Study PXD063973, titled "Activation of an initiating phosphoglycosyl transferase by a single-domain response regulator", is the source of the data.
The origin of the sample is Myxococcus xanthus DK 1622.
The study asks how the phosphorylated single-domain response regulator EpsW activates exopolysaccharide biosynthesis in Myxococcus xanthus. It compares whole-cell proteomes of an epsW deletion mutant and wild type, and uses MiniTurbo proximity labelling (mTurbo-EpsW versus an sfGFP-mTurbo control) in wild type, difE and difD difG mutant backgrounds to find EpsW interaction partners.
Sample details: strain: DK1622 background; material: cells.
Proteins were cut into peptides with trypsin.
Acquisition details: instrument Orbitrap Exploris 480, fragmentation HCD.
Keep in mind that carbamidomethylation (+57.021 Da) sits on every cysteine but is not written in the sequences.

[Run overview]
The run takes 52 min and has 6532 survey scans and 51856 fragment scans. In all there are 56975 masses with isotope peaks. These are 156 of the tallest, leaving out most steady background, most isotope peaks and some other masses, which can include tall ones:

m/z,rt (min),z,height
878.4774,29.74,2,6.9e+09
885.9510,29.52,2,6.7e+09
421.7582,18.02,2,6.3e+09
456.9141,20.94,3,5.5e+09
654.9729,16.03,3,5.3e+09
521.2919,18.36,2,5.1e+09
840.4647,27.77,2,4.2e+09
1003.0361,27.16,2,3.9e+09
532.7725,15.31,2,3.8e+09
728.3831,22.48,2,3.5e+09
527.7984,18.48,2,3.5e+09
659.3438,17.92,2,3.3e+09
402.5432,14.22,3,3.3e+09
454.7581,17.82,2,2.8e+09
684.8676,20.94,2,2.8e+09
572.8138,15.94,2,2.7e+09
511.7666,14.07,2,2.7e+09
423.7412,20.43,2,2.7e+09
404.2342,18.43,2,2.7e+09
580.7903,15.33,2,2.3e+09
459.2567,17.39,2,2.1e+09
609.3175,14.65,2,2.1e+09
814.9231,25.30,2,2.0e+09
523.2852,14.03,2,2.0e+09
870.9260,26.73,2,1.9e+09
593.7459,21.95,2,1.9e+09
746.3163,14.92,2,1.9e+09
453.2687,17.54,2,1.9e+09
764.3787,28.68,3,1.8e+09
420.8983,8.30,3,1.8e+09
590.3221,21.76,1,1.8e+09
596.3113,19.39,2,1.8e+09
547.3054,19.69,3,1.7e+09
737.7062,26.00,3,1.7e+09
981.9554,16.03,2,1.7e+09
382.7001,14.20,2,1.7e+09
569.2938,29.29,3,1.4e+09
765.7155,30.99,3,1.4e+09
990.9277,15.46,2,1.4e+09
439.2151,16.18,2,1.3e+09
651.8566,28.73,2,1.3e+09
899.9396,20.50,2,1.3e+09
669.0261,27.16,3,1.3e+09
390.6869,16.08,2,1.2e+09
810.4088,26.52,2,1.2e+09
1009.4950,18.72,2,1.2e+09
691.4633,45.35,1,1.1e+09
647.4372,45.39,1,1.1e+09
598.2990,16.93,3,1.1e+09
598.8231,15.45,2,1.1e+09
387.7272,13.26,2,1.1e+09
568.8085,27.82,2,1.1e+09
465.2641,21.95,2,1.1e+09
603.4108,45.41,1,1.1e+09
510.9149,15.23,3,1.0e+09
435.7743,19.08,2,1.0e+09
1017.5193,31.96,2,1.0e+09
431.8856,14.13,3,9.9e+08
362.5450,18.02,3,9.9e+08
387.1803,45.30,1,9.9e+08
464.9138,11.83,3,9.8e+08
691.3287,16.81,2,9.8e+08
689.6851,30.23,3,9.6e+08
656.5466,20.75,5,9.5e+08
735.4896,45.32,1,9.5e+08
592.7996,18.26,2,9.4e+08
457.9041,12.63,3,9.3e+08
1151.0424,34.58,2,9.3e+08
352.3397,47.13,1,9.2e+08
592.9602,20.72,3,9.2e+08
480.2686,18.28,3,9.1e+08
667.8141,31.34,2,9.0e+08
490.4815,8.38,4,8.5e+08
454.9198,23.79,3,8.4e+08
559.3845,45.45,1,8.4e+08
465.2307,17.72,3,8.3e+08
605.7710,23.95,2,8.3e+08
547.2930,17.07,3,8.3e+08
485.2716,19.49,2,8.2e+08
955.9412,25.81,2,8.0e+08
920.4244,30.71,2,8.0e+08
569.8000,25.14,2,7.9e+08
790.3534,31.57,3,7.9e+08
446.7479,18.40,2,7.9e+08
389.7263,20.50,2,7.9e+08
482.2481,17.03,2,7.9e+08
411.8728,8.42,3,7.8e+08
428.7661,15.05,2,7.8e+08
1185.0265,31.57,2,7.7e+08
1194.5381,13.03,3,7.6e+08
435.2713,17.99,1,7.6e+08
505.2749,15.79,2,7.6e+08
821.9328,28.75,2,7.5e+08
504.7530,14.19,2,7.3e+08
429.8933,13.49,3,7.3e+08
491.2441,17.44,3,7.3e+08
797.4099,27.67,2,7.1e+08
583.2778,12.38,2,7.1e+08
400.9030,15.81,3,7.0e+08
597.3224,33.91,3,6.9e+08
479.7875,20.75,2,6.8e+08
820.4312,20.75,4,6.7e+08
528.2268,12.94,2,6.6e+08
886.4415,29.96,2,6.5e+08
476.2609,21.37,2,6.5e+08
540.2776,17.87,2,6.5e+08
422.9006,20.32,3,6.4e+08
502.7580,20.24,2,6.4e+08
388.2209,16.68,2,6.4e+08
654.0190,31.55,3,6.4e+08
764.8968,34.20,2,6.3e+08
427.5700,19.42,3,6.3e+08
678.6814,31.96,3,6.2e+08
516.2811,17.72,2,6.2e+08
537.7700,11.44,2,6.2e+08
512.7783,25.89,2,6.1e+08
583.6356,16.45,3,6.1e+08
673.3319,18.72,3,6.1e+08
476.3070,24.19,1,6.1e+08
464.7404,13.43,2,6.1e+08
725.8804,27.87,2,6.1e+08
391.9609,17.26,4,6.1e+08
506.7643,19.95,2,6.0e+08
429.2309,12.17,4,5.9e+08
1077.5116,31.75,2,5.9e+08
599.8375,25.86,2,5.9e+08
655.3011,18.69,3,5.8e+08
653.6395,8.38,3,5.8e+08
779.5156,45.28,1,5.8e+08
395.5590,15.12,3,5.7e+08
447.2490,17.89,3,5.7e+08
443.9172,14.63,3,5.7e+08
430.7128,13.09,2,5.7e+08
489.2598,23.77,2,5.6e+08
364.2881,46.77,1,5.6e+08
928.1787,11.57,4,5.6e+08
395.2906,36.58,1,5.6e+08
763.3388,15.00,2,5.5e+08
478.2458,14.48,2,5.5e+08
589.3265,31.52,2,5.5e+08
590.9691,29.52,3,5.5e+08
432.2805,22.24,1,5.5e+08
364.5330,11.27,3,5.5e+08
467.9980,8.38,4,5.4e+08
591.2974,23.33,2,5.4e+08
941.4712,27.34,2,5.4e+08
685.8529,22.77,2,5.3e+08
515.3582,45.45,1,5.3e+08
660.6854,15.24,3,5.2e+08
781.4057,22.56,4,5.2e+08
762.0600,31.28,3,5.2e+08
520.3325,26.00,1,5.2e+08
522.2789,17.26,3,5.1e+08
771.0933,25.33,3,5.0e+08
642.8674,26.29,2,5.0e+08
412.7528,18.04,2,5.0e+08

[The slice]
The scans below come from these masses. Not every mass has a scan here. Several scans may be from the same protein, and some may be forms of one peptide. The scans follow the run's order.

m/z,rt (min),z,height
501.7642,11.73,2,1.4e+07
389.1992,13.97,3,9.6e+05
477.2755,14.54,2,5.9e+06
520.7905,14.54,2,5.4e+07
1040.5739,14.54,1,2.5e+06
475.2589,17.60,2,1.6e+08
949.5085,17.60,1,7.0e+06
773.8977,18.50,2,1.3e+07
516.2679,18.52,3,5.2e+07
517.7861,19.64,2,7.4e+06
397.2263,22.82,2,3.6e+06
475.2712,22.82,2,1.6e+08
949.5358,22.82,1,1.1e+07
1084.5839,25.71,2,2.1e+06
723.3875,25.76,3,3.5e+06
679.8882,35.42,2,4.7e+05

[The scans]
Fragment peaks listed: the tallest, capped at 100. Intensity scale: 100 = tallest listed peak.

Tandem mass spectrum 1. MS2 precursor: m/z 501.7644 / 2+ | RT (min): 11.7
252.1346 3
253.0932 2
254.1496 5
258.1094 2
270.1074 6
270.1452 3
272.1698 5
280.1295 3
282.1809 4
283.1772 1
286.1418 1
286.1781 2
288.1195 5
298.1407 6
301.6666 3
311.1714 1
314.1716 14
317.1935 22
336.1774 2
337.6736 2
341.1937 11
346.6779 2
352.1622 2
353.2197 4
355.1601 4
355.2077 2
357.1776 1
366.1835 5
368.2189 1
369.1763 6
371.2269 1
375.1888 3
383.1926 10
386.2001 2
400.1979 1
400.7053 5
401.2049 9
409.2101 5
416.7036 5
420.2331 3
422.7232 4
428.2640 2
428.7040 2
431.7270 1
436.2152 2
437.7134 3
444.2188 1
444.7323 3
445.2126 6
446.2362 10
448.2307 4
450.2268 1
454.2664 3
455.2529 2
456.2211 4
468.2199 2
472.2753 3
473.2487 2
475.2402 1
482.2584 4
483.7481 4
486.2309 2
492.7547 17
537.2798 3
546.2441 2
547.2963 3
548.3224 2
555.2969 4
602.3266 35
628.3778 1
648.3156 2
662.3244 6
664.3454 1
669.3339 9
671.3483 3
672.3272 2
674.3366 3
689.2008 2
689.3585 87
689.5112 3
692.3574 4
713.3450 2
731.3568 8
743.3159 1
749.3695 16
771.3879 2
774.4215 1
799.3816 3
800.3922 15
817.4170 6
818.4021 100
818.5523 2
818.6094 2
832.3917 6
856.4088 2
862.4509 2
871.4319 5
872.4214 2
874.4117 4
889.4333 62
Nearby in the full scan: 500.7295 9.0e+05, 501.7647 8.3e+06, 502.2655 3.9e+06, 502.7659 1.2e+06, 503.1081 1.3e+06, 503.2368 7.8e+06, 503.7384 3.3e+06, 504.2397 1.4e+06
Labelled peaks: [(317.1935, "y3 +AAR"), (446.2362, "y4 +E"), (252.1346, "y5++ +G"), (602.3266, "y6 +V"), (301.6666, "y6++"), (689.3585, "y7 +S"), (818.4021, "y8 +E"), (889.4333, "y9 +A"), (314.1716, "b3 +LAE"), (401.2049, "b4 +S"), (486.2309, "y5-NH3"), (671.3483, "y7-H2O"), (672.3272, "y7-NH3"), (336.1774, "y7-H2O++"), (800.3922, "y8-H2O"), (871.4319, "y9-H2O"), (436.2152, "y9-H2O++"), (383.1926, "b4-H2O"), (482.2584, "b5-H2O"), (286.1781, "a3"), (492.7547, "p-H2O++"), (258.1094, "GEA internal"), (270.1074, "AES-H2O internal"), (286.1418, "VGE internal"), (288.1195, "AES internal"), (357.1776, "VGEA internal")]
Call: LAESVGEAAR
Estimated confidence: high, 99%
Alternatives: none
From: DNA-binding protein (MXAN_6998, Q1CWW2)

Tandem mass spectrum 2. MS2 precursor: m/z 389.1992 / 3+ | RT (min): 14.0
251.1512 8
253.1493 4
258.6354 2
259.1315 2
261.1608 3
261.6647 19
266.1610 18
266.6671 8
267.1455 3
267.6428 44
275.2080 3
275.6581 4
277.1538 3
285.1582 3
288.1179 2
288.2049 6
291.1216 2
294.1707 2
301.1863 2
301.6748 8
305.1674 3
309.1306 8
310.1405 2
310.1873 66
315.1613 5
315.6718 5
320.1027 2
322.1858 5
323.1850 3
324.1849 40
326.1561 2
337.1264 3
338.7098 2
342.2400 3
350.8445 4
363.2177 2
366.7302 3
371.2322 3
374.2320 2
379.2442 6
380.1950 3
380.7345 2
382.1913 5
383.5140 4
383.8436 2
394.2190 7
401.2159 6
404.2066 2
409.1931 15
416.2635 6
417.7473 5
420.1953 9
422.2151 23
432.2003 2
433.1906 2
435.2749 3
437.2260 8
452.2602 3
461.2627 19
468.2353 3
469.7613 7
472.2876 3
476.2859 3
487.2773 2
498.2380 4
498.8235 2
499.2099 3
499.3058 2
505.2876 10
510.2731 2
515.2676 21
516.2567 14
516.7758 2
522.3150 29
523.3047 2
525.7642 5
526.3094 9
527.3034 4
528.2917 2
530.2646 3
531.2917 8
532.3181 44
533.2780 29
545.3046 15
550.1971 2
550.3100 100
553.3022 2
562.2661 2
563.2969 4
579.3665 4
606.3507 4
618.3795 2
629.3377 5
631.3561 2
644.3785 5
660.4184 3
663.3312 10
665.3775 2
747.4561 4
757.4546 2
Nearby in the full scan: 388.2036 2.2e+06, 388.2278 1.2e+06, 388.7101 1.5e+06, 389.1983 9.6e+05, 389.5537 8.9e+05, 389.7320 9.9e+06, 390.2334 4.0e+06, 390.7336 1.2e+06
Labelled peaks: [(322.1858, "y2 +FR"), (435.2749, "y3 +L"), (532.3181, "y4 +P"), (266.6671, "y4++"), (660.4184, "y5 +K"), (747.4561, "y6 +S"), (374.2320, "y6++"), (417.7473, "y7++ +S"), (461.2627, "y8++ +S"), (452.2602, "y8-H2O++"), (516.7758, "y9-H2O++")]
Call: DESSSKPLFR
Estimated confidence: fairly high, 90%
Alternatives: none
From: Cell shape determination protein CcmA (MXAN_7475, Q1CVJ5)
Further peaks fit a co-eluting peptide: KHGNIPL (2+, m/z 389.73): b2 266.1610, b3 323.1850, y3 342.2400, b4 437.2260, b5 550.3100

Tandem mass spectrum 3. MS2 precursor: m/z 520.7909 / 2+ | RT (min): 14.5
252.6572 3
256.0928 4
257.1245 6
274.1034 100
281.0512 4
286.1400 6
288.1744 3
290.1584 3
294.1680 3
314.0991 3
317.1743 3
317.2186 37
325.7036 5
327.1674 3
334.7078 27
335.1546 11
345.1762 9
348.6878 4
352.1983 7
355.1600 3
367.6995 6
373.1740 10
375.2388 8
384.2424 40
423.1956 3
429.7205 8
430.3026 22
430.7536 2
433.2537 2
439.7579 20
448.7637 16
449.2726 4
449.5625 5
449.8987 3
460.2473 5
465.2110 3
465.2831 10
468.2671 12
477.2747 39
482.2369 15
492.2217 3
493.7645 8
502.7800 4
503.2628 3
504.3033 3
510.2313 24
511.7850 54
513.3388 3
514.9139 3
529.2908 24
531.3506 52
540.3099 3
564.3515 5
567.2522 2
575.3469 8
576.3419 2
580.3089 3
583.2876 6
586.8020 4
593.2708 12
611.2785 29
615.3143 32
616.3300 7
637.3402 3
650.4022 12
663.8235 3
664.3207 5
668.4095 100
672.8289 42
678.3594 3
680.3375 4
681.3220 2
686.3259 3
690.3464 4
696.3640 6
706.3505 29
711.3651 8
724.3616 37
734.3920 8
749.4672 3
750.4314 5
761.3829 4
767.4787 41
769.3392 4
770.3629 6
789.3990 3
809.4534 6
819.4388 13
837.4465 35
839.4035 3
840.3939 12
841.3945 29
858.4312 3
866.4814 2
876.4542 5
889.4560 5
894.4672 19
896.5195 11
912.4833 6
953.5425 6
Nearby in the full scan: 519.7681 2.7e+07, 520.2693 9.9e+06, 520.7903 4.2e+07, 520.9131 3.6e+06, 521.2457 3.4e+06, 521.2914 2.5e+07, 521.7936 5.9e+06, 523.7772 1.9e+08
Labelled peaks: [(317.2186, "y3 +LGK"), (430.3026, "y4 +L"), (531.3506, "y5 +T"), (668.4095, "y6 +H"), (334.7078, "y6++"), (767.4787, "y7 +V"), (384.2424, "y7++"), (896.5195, "y8 +E"), (448.7637, "y8++"), (953.5425, "y9 +G"), (477.2747, "y9++"), (274.1034, "b3 +SGE"), (373.1740, "b4 +V"), (510.2313, "b5 +H"), (611.2785, "b6 +T"), (724.3616, "b7 +L"), (837.4465, "b8 +L"), (894.4672, "b9 +G"), (513.3388, "y5-H2O"), (650.4022, "y6-H2O"), (325.7036, "y6-H2O++"), (749.4672, "y7-H2O"), (375.2388, "y7-H2O++"), (439.7579, "y8-H2O++"), (468.2671, "y9-H2O++"), (256.0928, "b3-H2O"), (355.1600, "b4-H2O"), (492.2217, "b5-H2O"), (593.2708, "b6-H2O"), (706.3505, "b7-H2O"), (819.4388, "b8-H2O"), (876.4542, "b9-H2O"), (345.1762, "a4"), (482.2369, "a5"), (583.2876, "a6"), (696.3640, "a7"), (809.4534, "a8"), (511.7850, "p-H2O++"), (286.1400, "GEV internal"), (352.1983, "HTL internal"), (423.1956, "GEVH internal"), (465.2831, "HTLL internal")]
Call: SGEVHTLLGK
Estimated confidence: high, 99%
Alternatives: none
From: Cell shape determination protein CcmA (MXAN_7475, Q1CVJ5)

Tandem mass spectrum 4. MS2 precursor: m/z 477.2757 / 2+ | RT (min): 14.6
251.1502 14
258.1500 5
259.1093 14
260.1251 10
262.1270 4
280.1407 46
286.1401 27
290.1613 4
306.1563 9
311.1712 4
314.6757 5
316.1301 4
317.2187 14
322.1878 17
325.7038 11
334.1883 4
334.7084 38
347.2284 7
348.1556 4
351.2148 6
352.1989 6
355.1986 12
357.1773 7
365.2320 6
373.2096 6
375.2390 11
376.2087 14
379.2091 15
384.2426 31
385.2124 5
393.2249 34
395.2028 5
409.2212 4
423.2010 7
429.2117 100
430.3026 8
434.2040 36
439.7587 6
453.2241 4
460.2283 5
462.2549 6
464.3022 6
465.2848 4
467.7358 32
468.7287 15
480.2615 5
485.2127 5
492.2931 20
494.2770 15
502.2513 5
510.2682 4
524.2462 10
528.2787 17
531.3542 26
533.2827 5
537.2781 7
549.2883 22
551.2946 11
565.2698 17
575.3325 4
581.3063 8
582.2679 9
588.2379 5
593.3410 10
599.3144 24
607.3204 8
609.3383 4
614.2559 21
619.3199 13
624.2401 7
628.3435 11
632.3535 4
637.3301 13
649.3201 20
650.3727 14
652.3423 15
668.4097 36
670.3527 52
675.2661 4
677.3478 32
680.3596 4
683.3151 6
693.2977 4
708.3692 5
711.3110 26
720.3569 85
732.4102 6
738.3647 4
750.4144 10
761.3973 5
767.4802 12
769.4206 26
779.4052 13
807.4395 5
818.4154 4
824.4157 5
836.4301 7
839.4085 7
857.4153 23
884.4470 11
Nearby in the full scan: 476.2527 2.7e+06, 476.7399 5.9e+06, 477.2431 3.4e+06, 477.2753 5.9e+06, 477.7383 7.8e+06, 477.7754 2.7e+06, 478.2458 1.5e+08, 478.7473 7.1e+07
Against scan 3, the neutral mass is about 87.03 Da lighter. The two peak together, so the shorter may have broken off the longer in the ion source. Shared peaks include that scan's y3, y4, y5, y6, y6++, y7 and y7++. Shifted by that mass: scan 3's b4 to 286.1401 (b3 here), b5 to 423.2010 (b4 here), b6 to 524.2462 (b5 here), b7 to 637.3301 (b6 here), b8 to 750.4144 (b7 here).
Labelled peaks: [(317.2187, "y3 +LGK"), (430.3026, "y4 +L"), (531.3542, "y5 +T"), (668.4097, "y6 +H"), (334.7084, "y6++"), (767.4802, "y7 +V"), (384.2426, "y7++"), (286.1401, "b3 +GEV"), (423.2010, "b4 +H"), (524.2462, "b5 +T"), (637.3301, "b6 +L"), (750.4144, "b7 +L"), (807.4395, "b8 +G"), (325.7038, "y6-H2O++"), (375.2390, "y7-H2O++"), (439.7587, "y8-H2O++"), (619.3199, "b6-H2O"), (732.4102, "b7-H2O"), (395.2028, "a4"), (609.3383, "a6"), (334.1883, "HTL-H2O internal"), (352.1989, "HTL internal"), (465.2848, "HTLL internal")]
Call: GEVHTLLGK
Estimated confidence: high, 99%
Alternatives: none
From: Cell shape determination protein CcmA (MXAN_7475, Q1CVJ5)

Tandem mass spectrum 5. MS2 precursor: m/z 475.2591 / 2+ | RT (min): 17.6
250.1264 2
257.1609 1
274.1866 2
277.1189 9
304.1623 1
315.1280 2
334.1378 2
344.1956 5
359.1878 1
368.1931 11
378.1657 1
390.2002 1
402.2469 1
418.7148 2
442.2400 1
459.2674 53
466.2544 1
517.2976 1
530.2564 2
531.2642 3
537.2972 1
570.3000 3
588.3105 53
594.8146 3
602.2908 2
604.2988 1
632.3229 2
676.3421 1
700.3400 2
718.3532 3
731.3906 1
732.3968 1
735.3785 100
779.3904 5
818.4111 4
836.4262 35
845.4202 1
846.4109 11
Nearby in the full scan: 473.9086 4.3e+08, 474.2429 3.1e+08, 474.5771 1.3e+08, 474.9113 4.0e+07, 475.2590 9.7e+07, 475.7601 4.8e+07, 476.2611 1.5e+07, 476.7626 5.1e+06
Labelled peaks: [(274.1866, "y2 +VR"), (402.2469, "y3 +Q"), (459.2674, "y4 +G"), (588.3105, "y5 +E"), (735.3785, "y6 +F"), (368.1931, "y6++"), (836.4262, "y7 +T"), (418.7148, "y7++"), (257.1609, "y2-NH3"), (442.2400, "y4-NH3"), (570.3000, "y5-H2O"), (718.3532, "y6-NH3"), (359.1878, "y6-H2O++"), (818.4111, "y7-H2O"), (344.1956, "b3-H2O"), (530.2564, "b5-H2O"), (466.2544, "p-H2O++"), (277.1189, "FE internal"), (315.1280, "EGQ internal"), (334.1378, "FEG internal"), (378.1657, "TFE internal")]
Call: LTFEGQVR
Estimated confidence: high, 99%
Alternatives: none
From: Cell shape determination protein CcmA (MXAN_7475, Q1CVJ5)

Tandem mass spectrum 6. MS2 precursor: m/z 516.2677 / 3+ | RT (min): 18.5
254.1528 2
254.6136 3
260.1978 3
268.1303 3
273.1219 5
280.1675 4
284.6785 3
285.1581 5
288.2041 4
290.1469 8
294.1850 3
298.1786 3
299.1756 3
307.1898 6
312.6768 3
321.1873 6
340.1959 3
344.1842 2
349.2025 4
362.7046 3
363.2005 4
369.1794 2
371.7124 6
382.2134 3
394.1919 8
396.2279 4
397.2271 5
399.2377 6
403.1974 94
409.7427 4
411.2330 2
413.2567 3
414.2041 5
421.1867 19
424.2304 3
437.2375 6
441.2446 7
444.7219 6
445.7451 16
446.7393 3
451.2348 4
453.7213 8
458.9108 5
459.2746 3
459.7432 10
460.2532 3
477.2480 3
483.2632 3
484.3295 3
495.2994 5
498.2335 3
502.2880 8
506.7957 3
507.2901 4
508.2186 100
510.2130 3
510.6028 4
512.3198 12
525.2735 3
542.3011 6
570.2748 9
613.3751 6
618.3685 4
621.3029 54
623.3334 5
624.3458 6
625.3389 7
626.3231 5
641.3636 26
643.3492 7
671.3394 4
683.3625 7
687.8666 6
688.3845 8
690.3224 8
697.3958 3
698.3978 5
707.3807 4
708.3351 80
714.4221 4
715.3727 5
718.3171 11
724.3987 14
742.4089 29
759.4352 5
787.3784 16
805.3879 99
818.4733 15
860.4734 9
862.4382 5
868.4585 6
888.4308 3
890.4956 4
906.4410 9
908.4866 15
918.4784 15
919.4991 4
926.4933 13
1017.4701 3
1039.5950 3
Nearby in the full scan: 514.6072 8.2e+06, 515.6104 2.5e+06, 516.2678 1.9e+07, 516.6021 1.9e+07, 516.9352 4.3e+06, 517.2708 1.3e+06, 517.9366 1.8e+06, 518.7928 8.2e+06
Labelled peaks: [(290.1469, "y2 +DR"), (421.1867, "y3 +M"), (508.2186, "y4 +S"), (254.6136, "y4++"), (621.3029, "y5 +L"), (708.3351, "y6 +S"), (805.3879, "y7 +P"), (403.1974, "y7++"), (906.4410, "y8 +T"), (453.7213, "y8++"), (399.2377, "b4"), (512.3198, "b5 +L"), (641.3636, "b6 +E"), (321.1873, "b6++"), (742.4089, "b7 +T"), (371.7124, "b7++"), (926.4933, "b9 +PS"), (273.1219, "y2-NH3"), (690.3224, "y6-H2O"), (787.3784, "y7-H2O"), (394.1919, "y7-H2O++"), (888.4308, "y8-H2O"), (444.7219, "y8-H2O++"), (1017.4701, "y9-H2O"), (382.2134, "b4-NH3"), (495.2994, "b5-NH3"), (724.3987, "b7-H2O"), (362.7046, "b7-H2O++"), (363.2005, "b7-NH3++"), (411.2330, "b8-H2O++"), (908.4866, "b9-H2O"), (280.1675, "PSL-H2O internal"), (285.1581, "GNL internal"), (298.1786, "PSL internal"), (344.1842, "LET internal")]
Call: VKGNLETPSLSMDR
Estimated confidence: high, 99%
Alternatives: none
From: Cell shape determination protein CcmA (MXAN_7475, Q1CVJ5)

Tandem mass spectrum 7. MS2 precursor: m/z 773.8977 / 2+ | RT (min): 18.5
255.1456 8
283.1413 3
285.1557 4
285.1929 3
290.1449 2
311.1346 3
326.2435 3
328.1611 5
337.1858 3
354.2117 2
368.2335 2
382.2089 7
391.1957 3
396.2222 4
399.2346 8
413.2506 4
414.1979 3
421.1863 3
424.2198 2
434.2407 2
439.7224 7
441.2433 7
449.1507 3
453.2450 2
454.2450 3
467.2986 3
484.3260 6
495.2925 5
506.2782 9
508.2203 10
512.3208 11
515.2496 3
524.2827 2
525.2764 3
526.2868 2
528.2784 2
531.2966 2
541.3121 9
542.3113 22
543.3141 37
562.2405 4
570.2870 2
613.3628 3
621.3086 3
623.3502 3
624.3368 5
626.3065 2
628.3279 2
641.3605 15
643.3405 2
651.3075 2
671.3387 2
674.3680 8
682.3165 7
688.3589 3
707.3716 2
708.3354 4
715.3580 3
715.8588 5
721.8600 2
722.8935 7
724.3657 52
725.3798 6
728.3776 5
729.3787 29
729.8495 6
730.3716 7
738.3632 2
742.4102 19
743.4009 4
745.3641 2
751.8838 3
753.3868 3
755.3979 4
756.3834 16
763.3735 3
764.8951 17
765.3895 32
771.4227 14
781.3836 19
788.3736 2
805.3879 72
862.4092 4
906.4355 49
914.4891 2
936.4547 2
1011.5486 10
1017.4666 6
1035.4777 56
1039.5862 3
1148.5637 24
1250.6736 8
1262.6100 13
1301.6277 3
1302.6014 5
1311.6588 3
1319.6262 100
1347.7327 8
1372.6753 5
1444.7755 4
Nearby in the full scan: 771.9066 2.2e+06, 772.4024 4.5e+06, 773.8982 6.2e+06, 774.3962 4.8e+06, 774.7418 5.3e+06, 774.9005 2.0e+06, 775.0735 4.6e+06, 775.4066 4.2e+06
The same neutral mass as scan 6, at another charge and at about the same time. Shared peaks include that scan's b7, y2, y3, y4, y5, y6, y7 and y8.
Labelled peaks: [(290.1449, "y2 +DR"), (421.1863, "y3 +M"), (508.2203, "y4 +S"), (621.3086, "y5 +L"), (708.3354, "y6 +S"), (805.3879, "y7 +P"), (906.4355, "y8 +T"), (1035.4777, "y9 +E"), (1148.5637, "y10 +L"), (1262.6100, "y11 +N"), (1319.6262, "y12 +G"), (724.3657, "y13++ +K"), (285.1929, "b3 +VKG"), (399.2346, "b4 +N"), (512.3208, "b5 +L"), (641.3605, "b6 +E"), (742.4102, "b7 +T"), (1039.5862, "b10 +PSL"), (1372.6753, "b13 +SMD"), (1017.4666, "y9-H2O"), (1301.6277, "y12-H2O"), (1302.6014, "y12-NH3"), (651.3075, "y12-H2O++"), (715.3580, "y13-H2O++"), (715.8588, "y13-NH3++"), (382.2089, "b4-NH3"), (495.2925, "b5-NH3"), (623.3502, "b6-H2O"), (624.3368, "b6-NH3"), (725.3798, "b7-NH3"), (484.3260, "a5"), (613.3628, "a6"), (764.8951, "p-H2O++"), (765.3895, "p-NH3++"), (285.1557, "GNL internal"), (413.2506, "KGNL internal"), (414.1979, "GNLE internal")]
Call: VKGNLETPSLSMDR
Estimated confidence: high, 99%
Alternatives: none
From: Cell shape determination protein CcmA (MXAN_7475, Q1CVJ5)
Further peaks fit a co-eluting peptide: HASLTGDVPPPPAAPPDVKAEQK (3+, m/z 774.74): b7 682.3165, b8 781.3836, y8 914.4891, y9 1011.5486, y12 1250.6736, y13 1347.7327, y14 1444.7755

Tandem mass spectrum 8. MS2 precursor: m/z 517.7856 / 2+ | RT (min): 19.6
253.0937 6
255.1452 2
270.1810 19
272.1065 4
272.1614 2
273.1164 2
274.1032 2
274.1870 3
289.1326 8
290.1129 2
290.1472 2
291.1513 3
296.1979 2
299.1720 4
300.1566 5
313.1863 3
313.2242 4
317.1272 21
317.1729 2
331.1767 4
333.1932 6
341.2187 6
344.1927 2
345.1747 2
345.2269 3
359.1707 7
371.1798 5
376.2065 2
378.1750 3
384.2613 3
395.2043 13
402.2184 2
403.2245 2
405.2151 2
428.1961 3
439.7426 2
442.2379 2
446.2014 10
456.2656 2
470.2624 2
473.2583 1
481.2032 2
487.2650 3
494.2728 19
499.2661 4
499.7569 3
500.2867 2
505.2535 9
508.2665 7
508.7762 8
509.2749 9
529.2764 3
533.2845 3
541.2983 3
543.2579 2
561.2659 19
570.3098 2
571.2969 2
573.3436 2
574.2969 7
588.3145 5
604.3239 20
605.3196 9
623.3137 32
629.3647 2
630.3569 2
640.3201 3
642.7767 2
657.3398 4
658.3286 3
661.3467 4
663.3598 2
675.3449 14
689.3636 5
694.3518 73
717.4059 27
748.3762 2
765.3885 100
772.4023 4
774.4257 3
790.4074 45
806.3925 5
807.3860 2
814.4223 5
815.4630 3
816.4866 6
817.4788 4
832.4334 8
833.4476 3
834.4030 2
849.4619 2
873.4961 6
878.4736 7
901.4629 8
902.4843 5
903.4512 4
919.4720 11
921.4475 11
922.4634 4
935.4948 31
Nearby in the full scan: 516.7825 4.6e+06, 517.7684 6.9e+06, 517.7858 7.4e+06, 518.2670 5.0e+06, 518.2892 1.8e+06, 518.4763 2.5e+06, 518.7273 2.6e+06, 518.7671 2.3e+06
Labelled peaks: [(395.2043, "y3 +YGR"), (494.2728, "y4 +V"), (623.3137, "y5 +E"), (694.3518, "y6 +A"), (765.3885, "y7 +A"), (878.4736, "y8 +I"), (439.7426, "y8++"), (935.4948, "y9 +G"), (270.1810, "b3 +VGI"), (341.2187, "b4 +A"), (541.2983, "b6 +AE"), (378.1750, "y3-NH3"), (313.2242, "a4"), (508.7762, "p-H2O++"), (509.2749, "p-NH3++"), (300.1566, "AEV internal"), (313.1863, "GIAA internal")]
Call: VGIAAEVYGR
Estimated confidence: high, 99%
Alternatives: none
From: DNA-binding protein (MXAN_6998, Q1CWW2)

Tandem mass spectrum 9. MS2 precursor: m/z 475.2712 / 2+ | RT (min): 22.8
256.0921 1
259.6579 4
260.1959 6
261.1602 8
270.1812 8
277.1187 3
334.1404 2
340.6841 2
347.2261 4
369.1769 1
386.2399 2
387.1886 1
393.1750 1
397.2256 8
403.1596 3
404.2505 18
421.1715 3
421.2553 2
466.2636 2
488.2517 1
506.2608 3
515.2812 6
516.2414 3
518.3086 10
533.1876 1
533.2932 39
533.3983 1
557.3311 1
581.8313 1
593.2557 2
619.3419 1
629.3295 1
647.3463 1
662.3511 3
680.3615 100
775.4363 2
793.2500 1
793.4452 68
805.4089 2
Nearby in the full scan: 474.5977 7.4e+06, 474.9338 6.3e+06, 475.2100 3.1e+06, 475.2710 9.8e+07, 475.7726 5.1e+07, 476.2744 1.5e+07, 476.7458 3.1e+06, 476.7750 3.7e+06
Labelled peaks: [(260.1959, "y2 +LK"), (347.2261, "y3 +S"), (404.2505, "y4 +G"), (533.2932, "y5 +E"), (680.3615, "y6 +F"), (340.6841, "y6++"), (793.4452, "y7 +I"), (397.2256, "y7++"), (270.1812, "b3 +GVI"), (386.2399, "y4-H2O"), (515.2812, "y5-H2O"), (662.3511, "y6-H2O"), (775.4363, "y7-H2O"), (466.2636, "p-H2O++"), (261.1602, "IF internal"), (277.1187, "FE internal"), (334.1404, "FEG internal"), (387.1886, "EGSL internal"), (421.1715, "FEGS internal")]
Call: GVIFEGSLK
Estimated confidence: high, 99%
Alternatives: none
From: Cell shape determination protein CcmA (MXAN_7475, Q1CVJ5)
Further peaks fit a co-eluting peptide: LVKDYGEVPFVR (3+, m/z 474.60): y3 421.2553, y4 518.3086, b5 619.3419, b7 805.4089

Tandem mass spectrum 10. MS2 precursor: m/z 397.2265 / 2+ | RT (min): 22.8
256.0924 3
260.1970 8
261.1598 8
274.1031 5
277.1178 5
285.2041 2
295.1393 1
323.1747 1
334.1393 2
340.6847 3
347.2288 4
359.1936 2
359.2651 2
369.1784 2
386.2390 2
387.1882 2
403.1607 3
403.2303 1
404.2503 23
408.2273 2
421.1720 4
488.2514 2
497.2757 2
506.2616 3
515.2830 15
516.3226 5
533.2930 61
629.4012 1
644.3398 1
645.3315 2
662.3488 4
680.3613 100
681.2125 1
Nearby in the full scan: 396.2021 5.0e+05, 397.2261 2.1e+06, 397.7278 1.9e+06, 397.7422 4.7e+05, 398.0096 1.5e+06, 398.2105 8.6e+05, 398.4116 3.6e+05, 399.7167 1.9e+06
Compared with scan 9, this peptide measures about 156.09 Da lighter. The two peak together, so the shorter may have broken off the longer in the ion source. Recurring here: scan 9's y2, y3, y4, y5, y6 and y6++.
Labelled peaks: [(260.1970, "y2 +LK"), (347.2288, "y3 +S"), (404.2503, "y4 +G"), (533.2930, "y5 +E"), (680.3613, "y6 +F"), (340.6847, "y6++"), (261.1598, "b2 +IF"), (386.2390, "y4-H2O"), (515.2830, "y5-H2O"), (662.3488, "y6-H2O"), (256.0924, "EGS-H2O internal"), (274.1031, "EGS internal"), (277.1178, "FE internal"), (334.1393, "FEG internal"), (387.1882, "EGSL internal"), (421.1720, "FEGS internal")]
Call: IFEGSLK
Estimated confidence: high, 99%
Alternatives: none
From: Cell shape determination protein CcmA (MXAN_7475, Q1CVJ5)

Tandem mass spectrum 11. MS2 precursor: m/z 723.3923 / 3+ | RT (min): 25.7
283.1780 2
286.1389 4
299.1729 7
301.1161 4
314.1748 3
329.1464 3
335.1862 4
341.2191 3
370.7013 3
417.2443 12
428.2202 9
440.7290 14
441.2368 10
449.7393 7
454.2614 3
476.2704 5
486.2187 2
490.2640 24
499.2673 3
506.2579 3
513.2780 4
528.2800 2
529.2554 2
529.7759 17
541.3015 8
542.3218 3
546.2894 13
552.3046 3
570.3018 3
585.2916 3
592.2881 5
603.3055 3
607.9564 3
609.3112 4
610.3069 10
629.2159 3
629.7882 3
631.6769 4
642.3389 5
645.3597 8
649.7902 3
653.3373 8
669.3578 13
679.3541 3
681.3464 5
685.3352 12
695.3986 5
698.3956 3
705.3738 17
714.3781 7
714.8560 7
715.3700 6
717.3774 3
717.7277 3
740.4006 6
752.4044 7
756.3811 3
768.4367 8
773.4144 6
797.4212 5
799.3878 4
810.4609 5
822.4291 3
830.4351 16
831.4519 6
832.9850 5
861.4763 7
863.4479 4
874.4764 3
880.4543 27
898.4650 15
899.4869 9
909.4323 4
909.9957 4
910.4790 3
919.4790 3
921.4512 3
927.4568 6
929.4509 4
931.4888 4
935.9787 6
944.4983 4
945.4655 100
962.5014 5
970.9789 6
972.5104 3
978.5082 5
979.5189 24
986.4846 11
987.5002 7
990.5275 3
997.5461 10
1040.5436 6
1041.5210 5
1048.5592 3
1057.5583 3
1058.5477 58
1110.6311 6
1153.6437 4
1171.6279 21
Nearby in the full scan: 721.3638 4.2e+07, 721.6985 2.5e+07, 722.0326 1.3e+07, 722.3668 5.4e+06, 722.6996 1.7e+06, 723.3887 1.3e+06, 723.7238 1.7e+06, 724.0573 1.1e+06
Labelled peaks: [(417.2443, "y4"), (546.2894, "y5 +E"), (645.3597, "y6 +V"), (773.4144, "y7 +Q"), (830.4351, "y8 +G"), (945.4655, "y9 +N[Deamidated]"), (1058.5477, "y10 +I"), (529.7759, "y10++"), (1171.6279, "y11 +I"), (299.1729, "b3 +VQA"), (428.2202, "b4 +E"), (541.3015, "b5 +I"), (669.3578, "b6 +Q"), (740.4006, "b7 +A"), (797.4212, "b8 +G"), (898.4650, "b9 +T"), (997.5461, "b10 +V"), (1110.6311, "b11 +I"), (528.2800, "y5-H2O"), (529.2554, "y5-NH3"), (314.1748, "y6-H2O++"), (756.3811, "y7-NH3"), (927.4568, "y9-H2O"), (1040.5436, "y10-H2O"), (1041.5210, "y10-NH3"), (1153.6437, "y11-H2O"), (962.5014, "y19-NH3++"), (880.4543, "b9-H2O"), (979.5189, "b10-H2O"), (717.3774, "p-H2O+++"), (717.7277, "p-NH3+++"), (286.1389, "IN[Deamidated]G internal"), (301.1161, "N[Deamidated]GQ internal"), (329.1464, "QAE internal")]
Call: VQAEIQAGTVIIN[Deamidated]GQVEGNVK
Estimated confidence: high, 99%
Alternatives: none
From: Cell shape determination protein CcmA (MXAN_7475, Q1CVJ5)

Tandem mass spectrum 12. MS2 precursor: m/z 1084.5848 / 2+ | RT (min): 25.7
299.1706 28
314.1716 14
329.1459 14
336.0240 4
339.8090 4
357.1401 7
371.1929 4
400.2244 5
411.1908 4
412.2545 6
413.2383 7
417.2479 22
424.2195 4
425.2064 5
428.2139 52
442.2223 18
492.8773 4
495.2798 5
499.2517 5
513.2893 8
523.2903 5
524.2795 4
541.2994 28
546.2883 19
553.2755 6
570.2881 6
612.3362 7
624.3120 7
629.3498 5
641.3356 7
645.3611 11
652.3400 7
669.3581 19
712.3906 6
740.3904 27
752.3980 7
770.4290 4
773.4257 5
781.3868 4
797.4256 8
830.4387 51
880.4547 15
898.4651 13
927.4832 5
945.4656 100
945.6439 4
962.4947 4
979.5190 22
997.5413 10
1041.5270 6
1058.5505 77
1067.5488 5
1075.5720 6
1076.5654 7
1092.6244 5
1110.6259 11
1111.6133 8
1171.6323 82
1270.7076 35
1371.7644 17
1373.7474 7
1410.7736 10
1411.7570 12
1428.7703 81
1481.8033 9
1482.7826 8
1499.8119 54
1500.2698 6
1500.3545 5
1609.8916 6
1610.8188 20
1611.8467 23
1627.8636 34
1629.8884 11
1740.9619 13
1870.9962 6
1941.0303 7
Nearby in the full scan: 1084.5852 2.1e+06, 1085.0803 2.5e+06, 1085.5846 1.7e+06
The same neutral mass as scan 11, at another charge and at about the same time. Recurring here: that scan's y4, y5, y6, y7, y8, y9, y10 and y11.
Labelled peaks: [(417.2479, "y4"), (546.2883, "y5 +E"), (645.3611, "y6 +V"), (773.4257, "y7 +Q"), (830.4387, "y8 +G"), (945.4656, "y9 +N[Deamidated]"), (1058.5505, "y10 +I"), (1171.6323, "y11 +I"), (1270.7076, "y12 +V"), (1371.7644, "y13 +T"), (1428.7703, "y14 +G"), (1499.8119, "y15 +A"), (1627.8636, "y16 +Q"), (1740.9619, "y17 +I"), (1941.0303, "y19 +AE"), (299.1706, "b3 +VQA"), (428.2139, "b4 +E"), (541.2994, "b5 +I"), (669.3581, "b6 +Q"), (740.3904, "b7 +A"), (797.4256, "b8 +G"), (898.4651, "b9 +T"), (997.5413, "b10 +V"), (1110.6259, "b11 +I"), (400.2244, "y4-NH3"), (1041.5270, "y10-NH3"), (1410.7736, "y14-H2O"), (1411.7570, "y14-NH3"), (1481.8033, "y15-H2O"), (1482.7826, "y15-NH3"), (1610.8188, "y16-NH3"), (962.4947, "y19-NH3++"), (411.1908, "b4-NH3"), (523.2903, "b5-H2O"), (524.2795, "b5-NH3"), (652.3400, "b6-NH3"), (880.4547, "b9-H2O"), (979.5190, "b10-H2O"), (1092.6244, "b11-H2O"), (1075.5720, "p-H2O++"), (314.1716, "AEI internal"), (329.1459, "QAE internal"), (371.1929, "EIQ internal")]
Call: VQAEIQAGTVIIN[Deamidated]GQVEGNVK
Estimated confidence: high, 99%
Alternatives: none
From: Cell shape determination protein CcmA (MXAN_7475, Q1CVJ5)

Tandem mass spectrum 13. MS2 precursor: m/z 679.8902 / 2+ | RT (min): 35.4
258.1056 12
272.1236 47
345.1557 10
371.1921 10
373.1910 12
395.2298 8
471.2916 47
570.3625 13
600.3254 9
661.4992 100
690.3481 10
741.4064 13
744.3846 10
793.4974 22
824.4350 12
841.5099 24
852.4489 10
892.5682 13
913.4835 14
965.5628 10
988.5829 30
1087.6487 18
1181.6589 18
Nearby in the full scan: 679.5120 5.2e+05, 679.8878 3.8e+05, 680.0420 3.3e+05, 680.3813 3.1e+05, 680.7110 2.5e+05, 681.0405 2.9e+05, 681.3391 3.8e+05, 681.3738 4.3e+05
Labelled peaks: [(471.2916, "y4"), (570.3625, "y5 +V"), (841.5099, "y8 +SAL"), (988.5829, "y9 +F"), (1087.6487, "y10 +V"), (272.1236, "b3 +DGV"), (371.1921, "b4 +V")]
Call: DGVVFSALVPNLK
Estimated confidence: fairly high, 90%
Alternatives: none
From: Hydroxymethylglutaryl-CoA lyase (MXAN_3753, Q1D5Y8)

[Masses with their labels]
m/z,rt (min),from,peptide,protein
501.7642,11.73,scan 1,LAESVGEAAR,DNA-binding protein (Q1CWW2)
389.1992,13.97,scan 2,DESSSKPLFR,Cell shape determination protein CcmA (Q1CVJ5)
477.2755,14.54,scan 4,GEVHTLLGK,Cell shape determination protein CcmA (Q1CVJ5)
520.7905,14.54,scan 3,SGEVHTLLGK,Cell shape determination protein CcmA (Q1CVJ5)
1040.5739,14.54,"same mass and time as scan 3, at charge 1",SGEVHTLLGK,Cell shape determination protein CcmA (Q1CVJ5)
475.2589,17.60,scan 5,LTFEGQVR,Cell shape determination protein CcmA (Q1CVJ5)
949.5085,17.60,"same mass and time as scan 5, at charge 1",LTFEGQVR,Cell shape determination protein CcmA (Q1CVJ5)
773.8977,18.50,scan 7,VKGNLETPSLSMDR,Cell shape determination protein CcmA (Q1CVJ5)
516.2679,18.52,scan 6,VKGNLETPSLSMDR,Cell shape determination protein CcmA (Q1CVJ5)
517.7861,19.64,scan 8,VGIAAEVYGR,DNA-binding protein (Q1CWW2)
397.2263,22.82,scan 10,IFEGSLK,Cell shape determination protein CcmA (Q1CVJ5)
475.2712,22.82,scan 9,GVIFEGSLK,Cell shape determination protein CcmA (Q1CVJ5)
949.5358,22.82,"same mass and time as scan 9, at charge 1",GVIFEGSLK,Cell shape determination protein CcmA (Q1CVJ5)
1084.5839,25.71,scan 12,VQAEIQAGTVIIN[Deamidated]GQVEGNVK,Cell shape determination protein CcmA (Q1CVJ5)
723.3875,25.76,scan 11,VQAEIQAGTVIIN[Deamidated]GQVEGNVK,Cell shape determination protein CcmA (Q1CVJ5)
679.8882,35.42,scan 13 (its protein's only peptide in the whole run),DGVVFSALVPNLK,Hydroxymethylglutaryl-CoA lyase (Q1D5Y8) (rests on one peptide)

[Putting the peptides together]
- Scans 1 and 8: 2 peptides of DNA-binding protein (MXAN_6998, Q1CWW2). These scans cover residues 48-57 and 74-83 of its 166 residues.
- Scans 2, 3, 4, 5, 6, 7, 9, 10, 11 and 12: 8 peptides of Cell shape determination protein CcmA (MXAN_7475, Q1CVJ5). These scans cover residues 9-18, 28-37, 45-52, 75-95 and 108-130 of its 150 residues.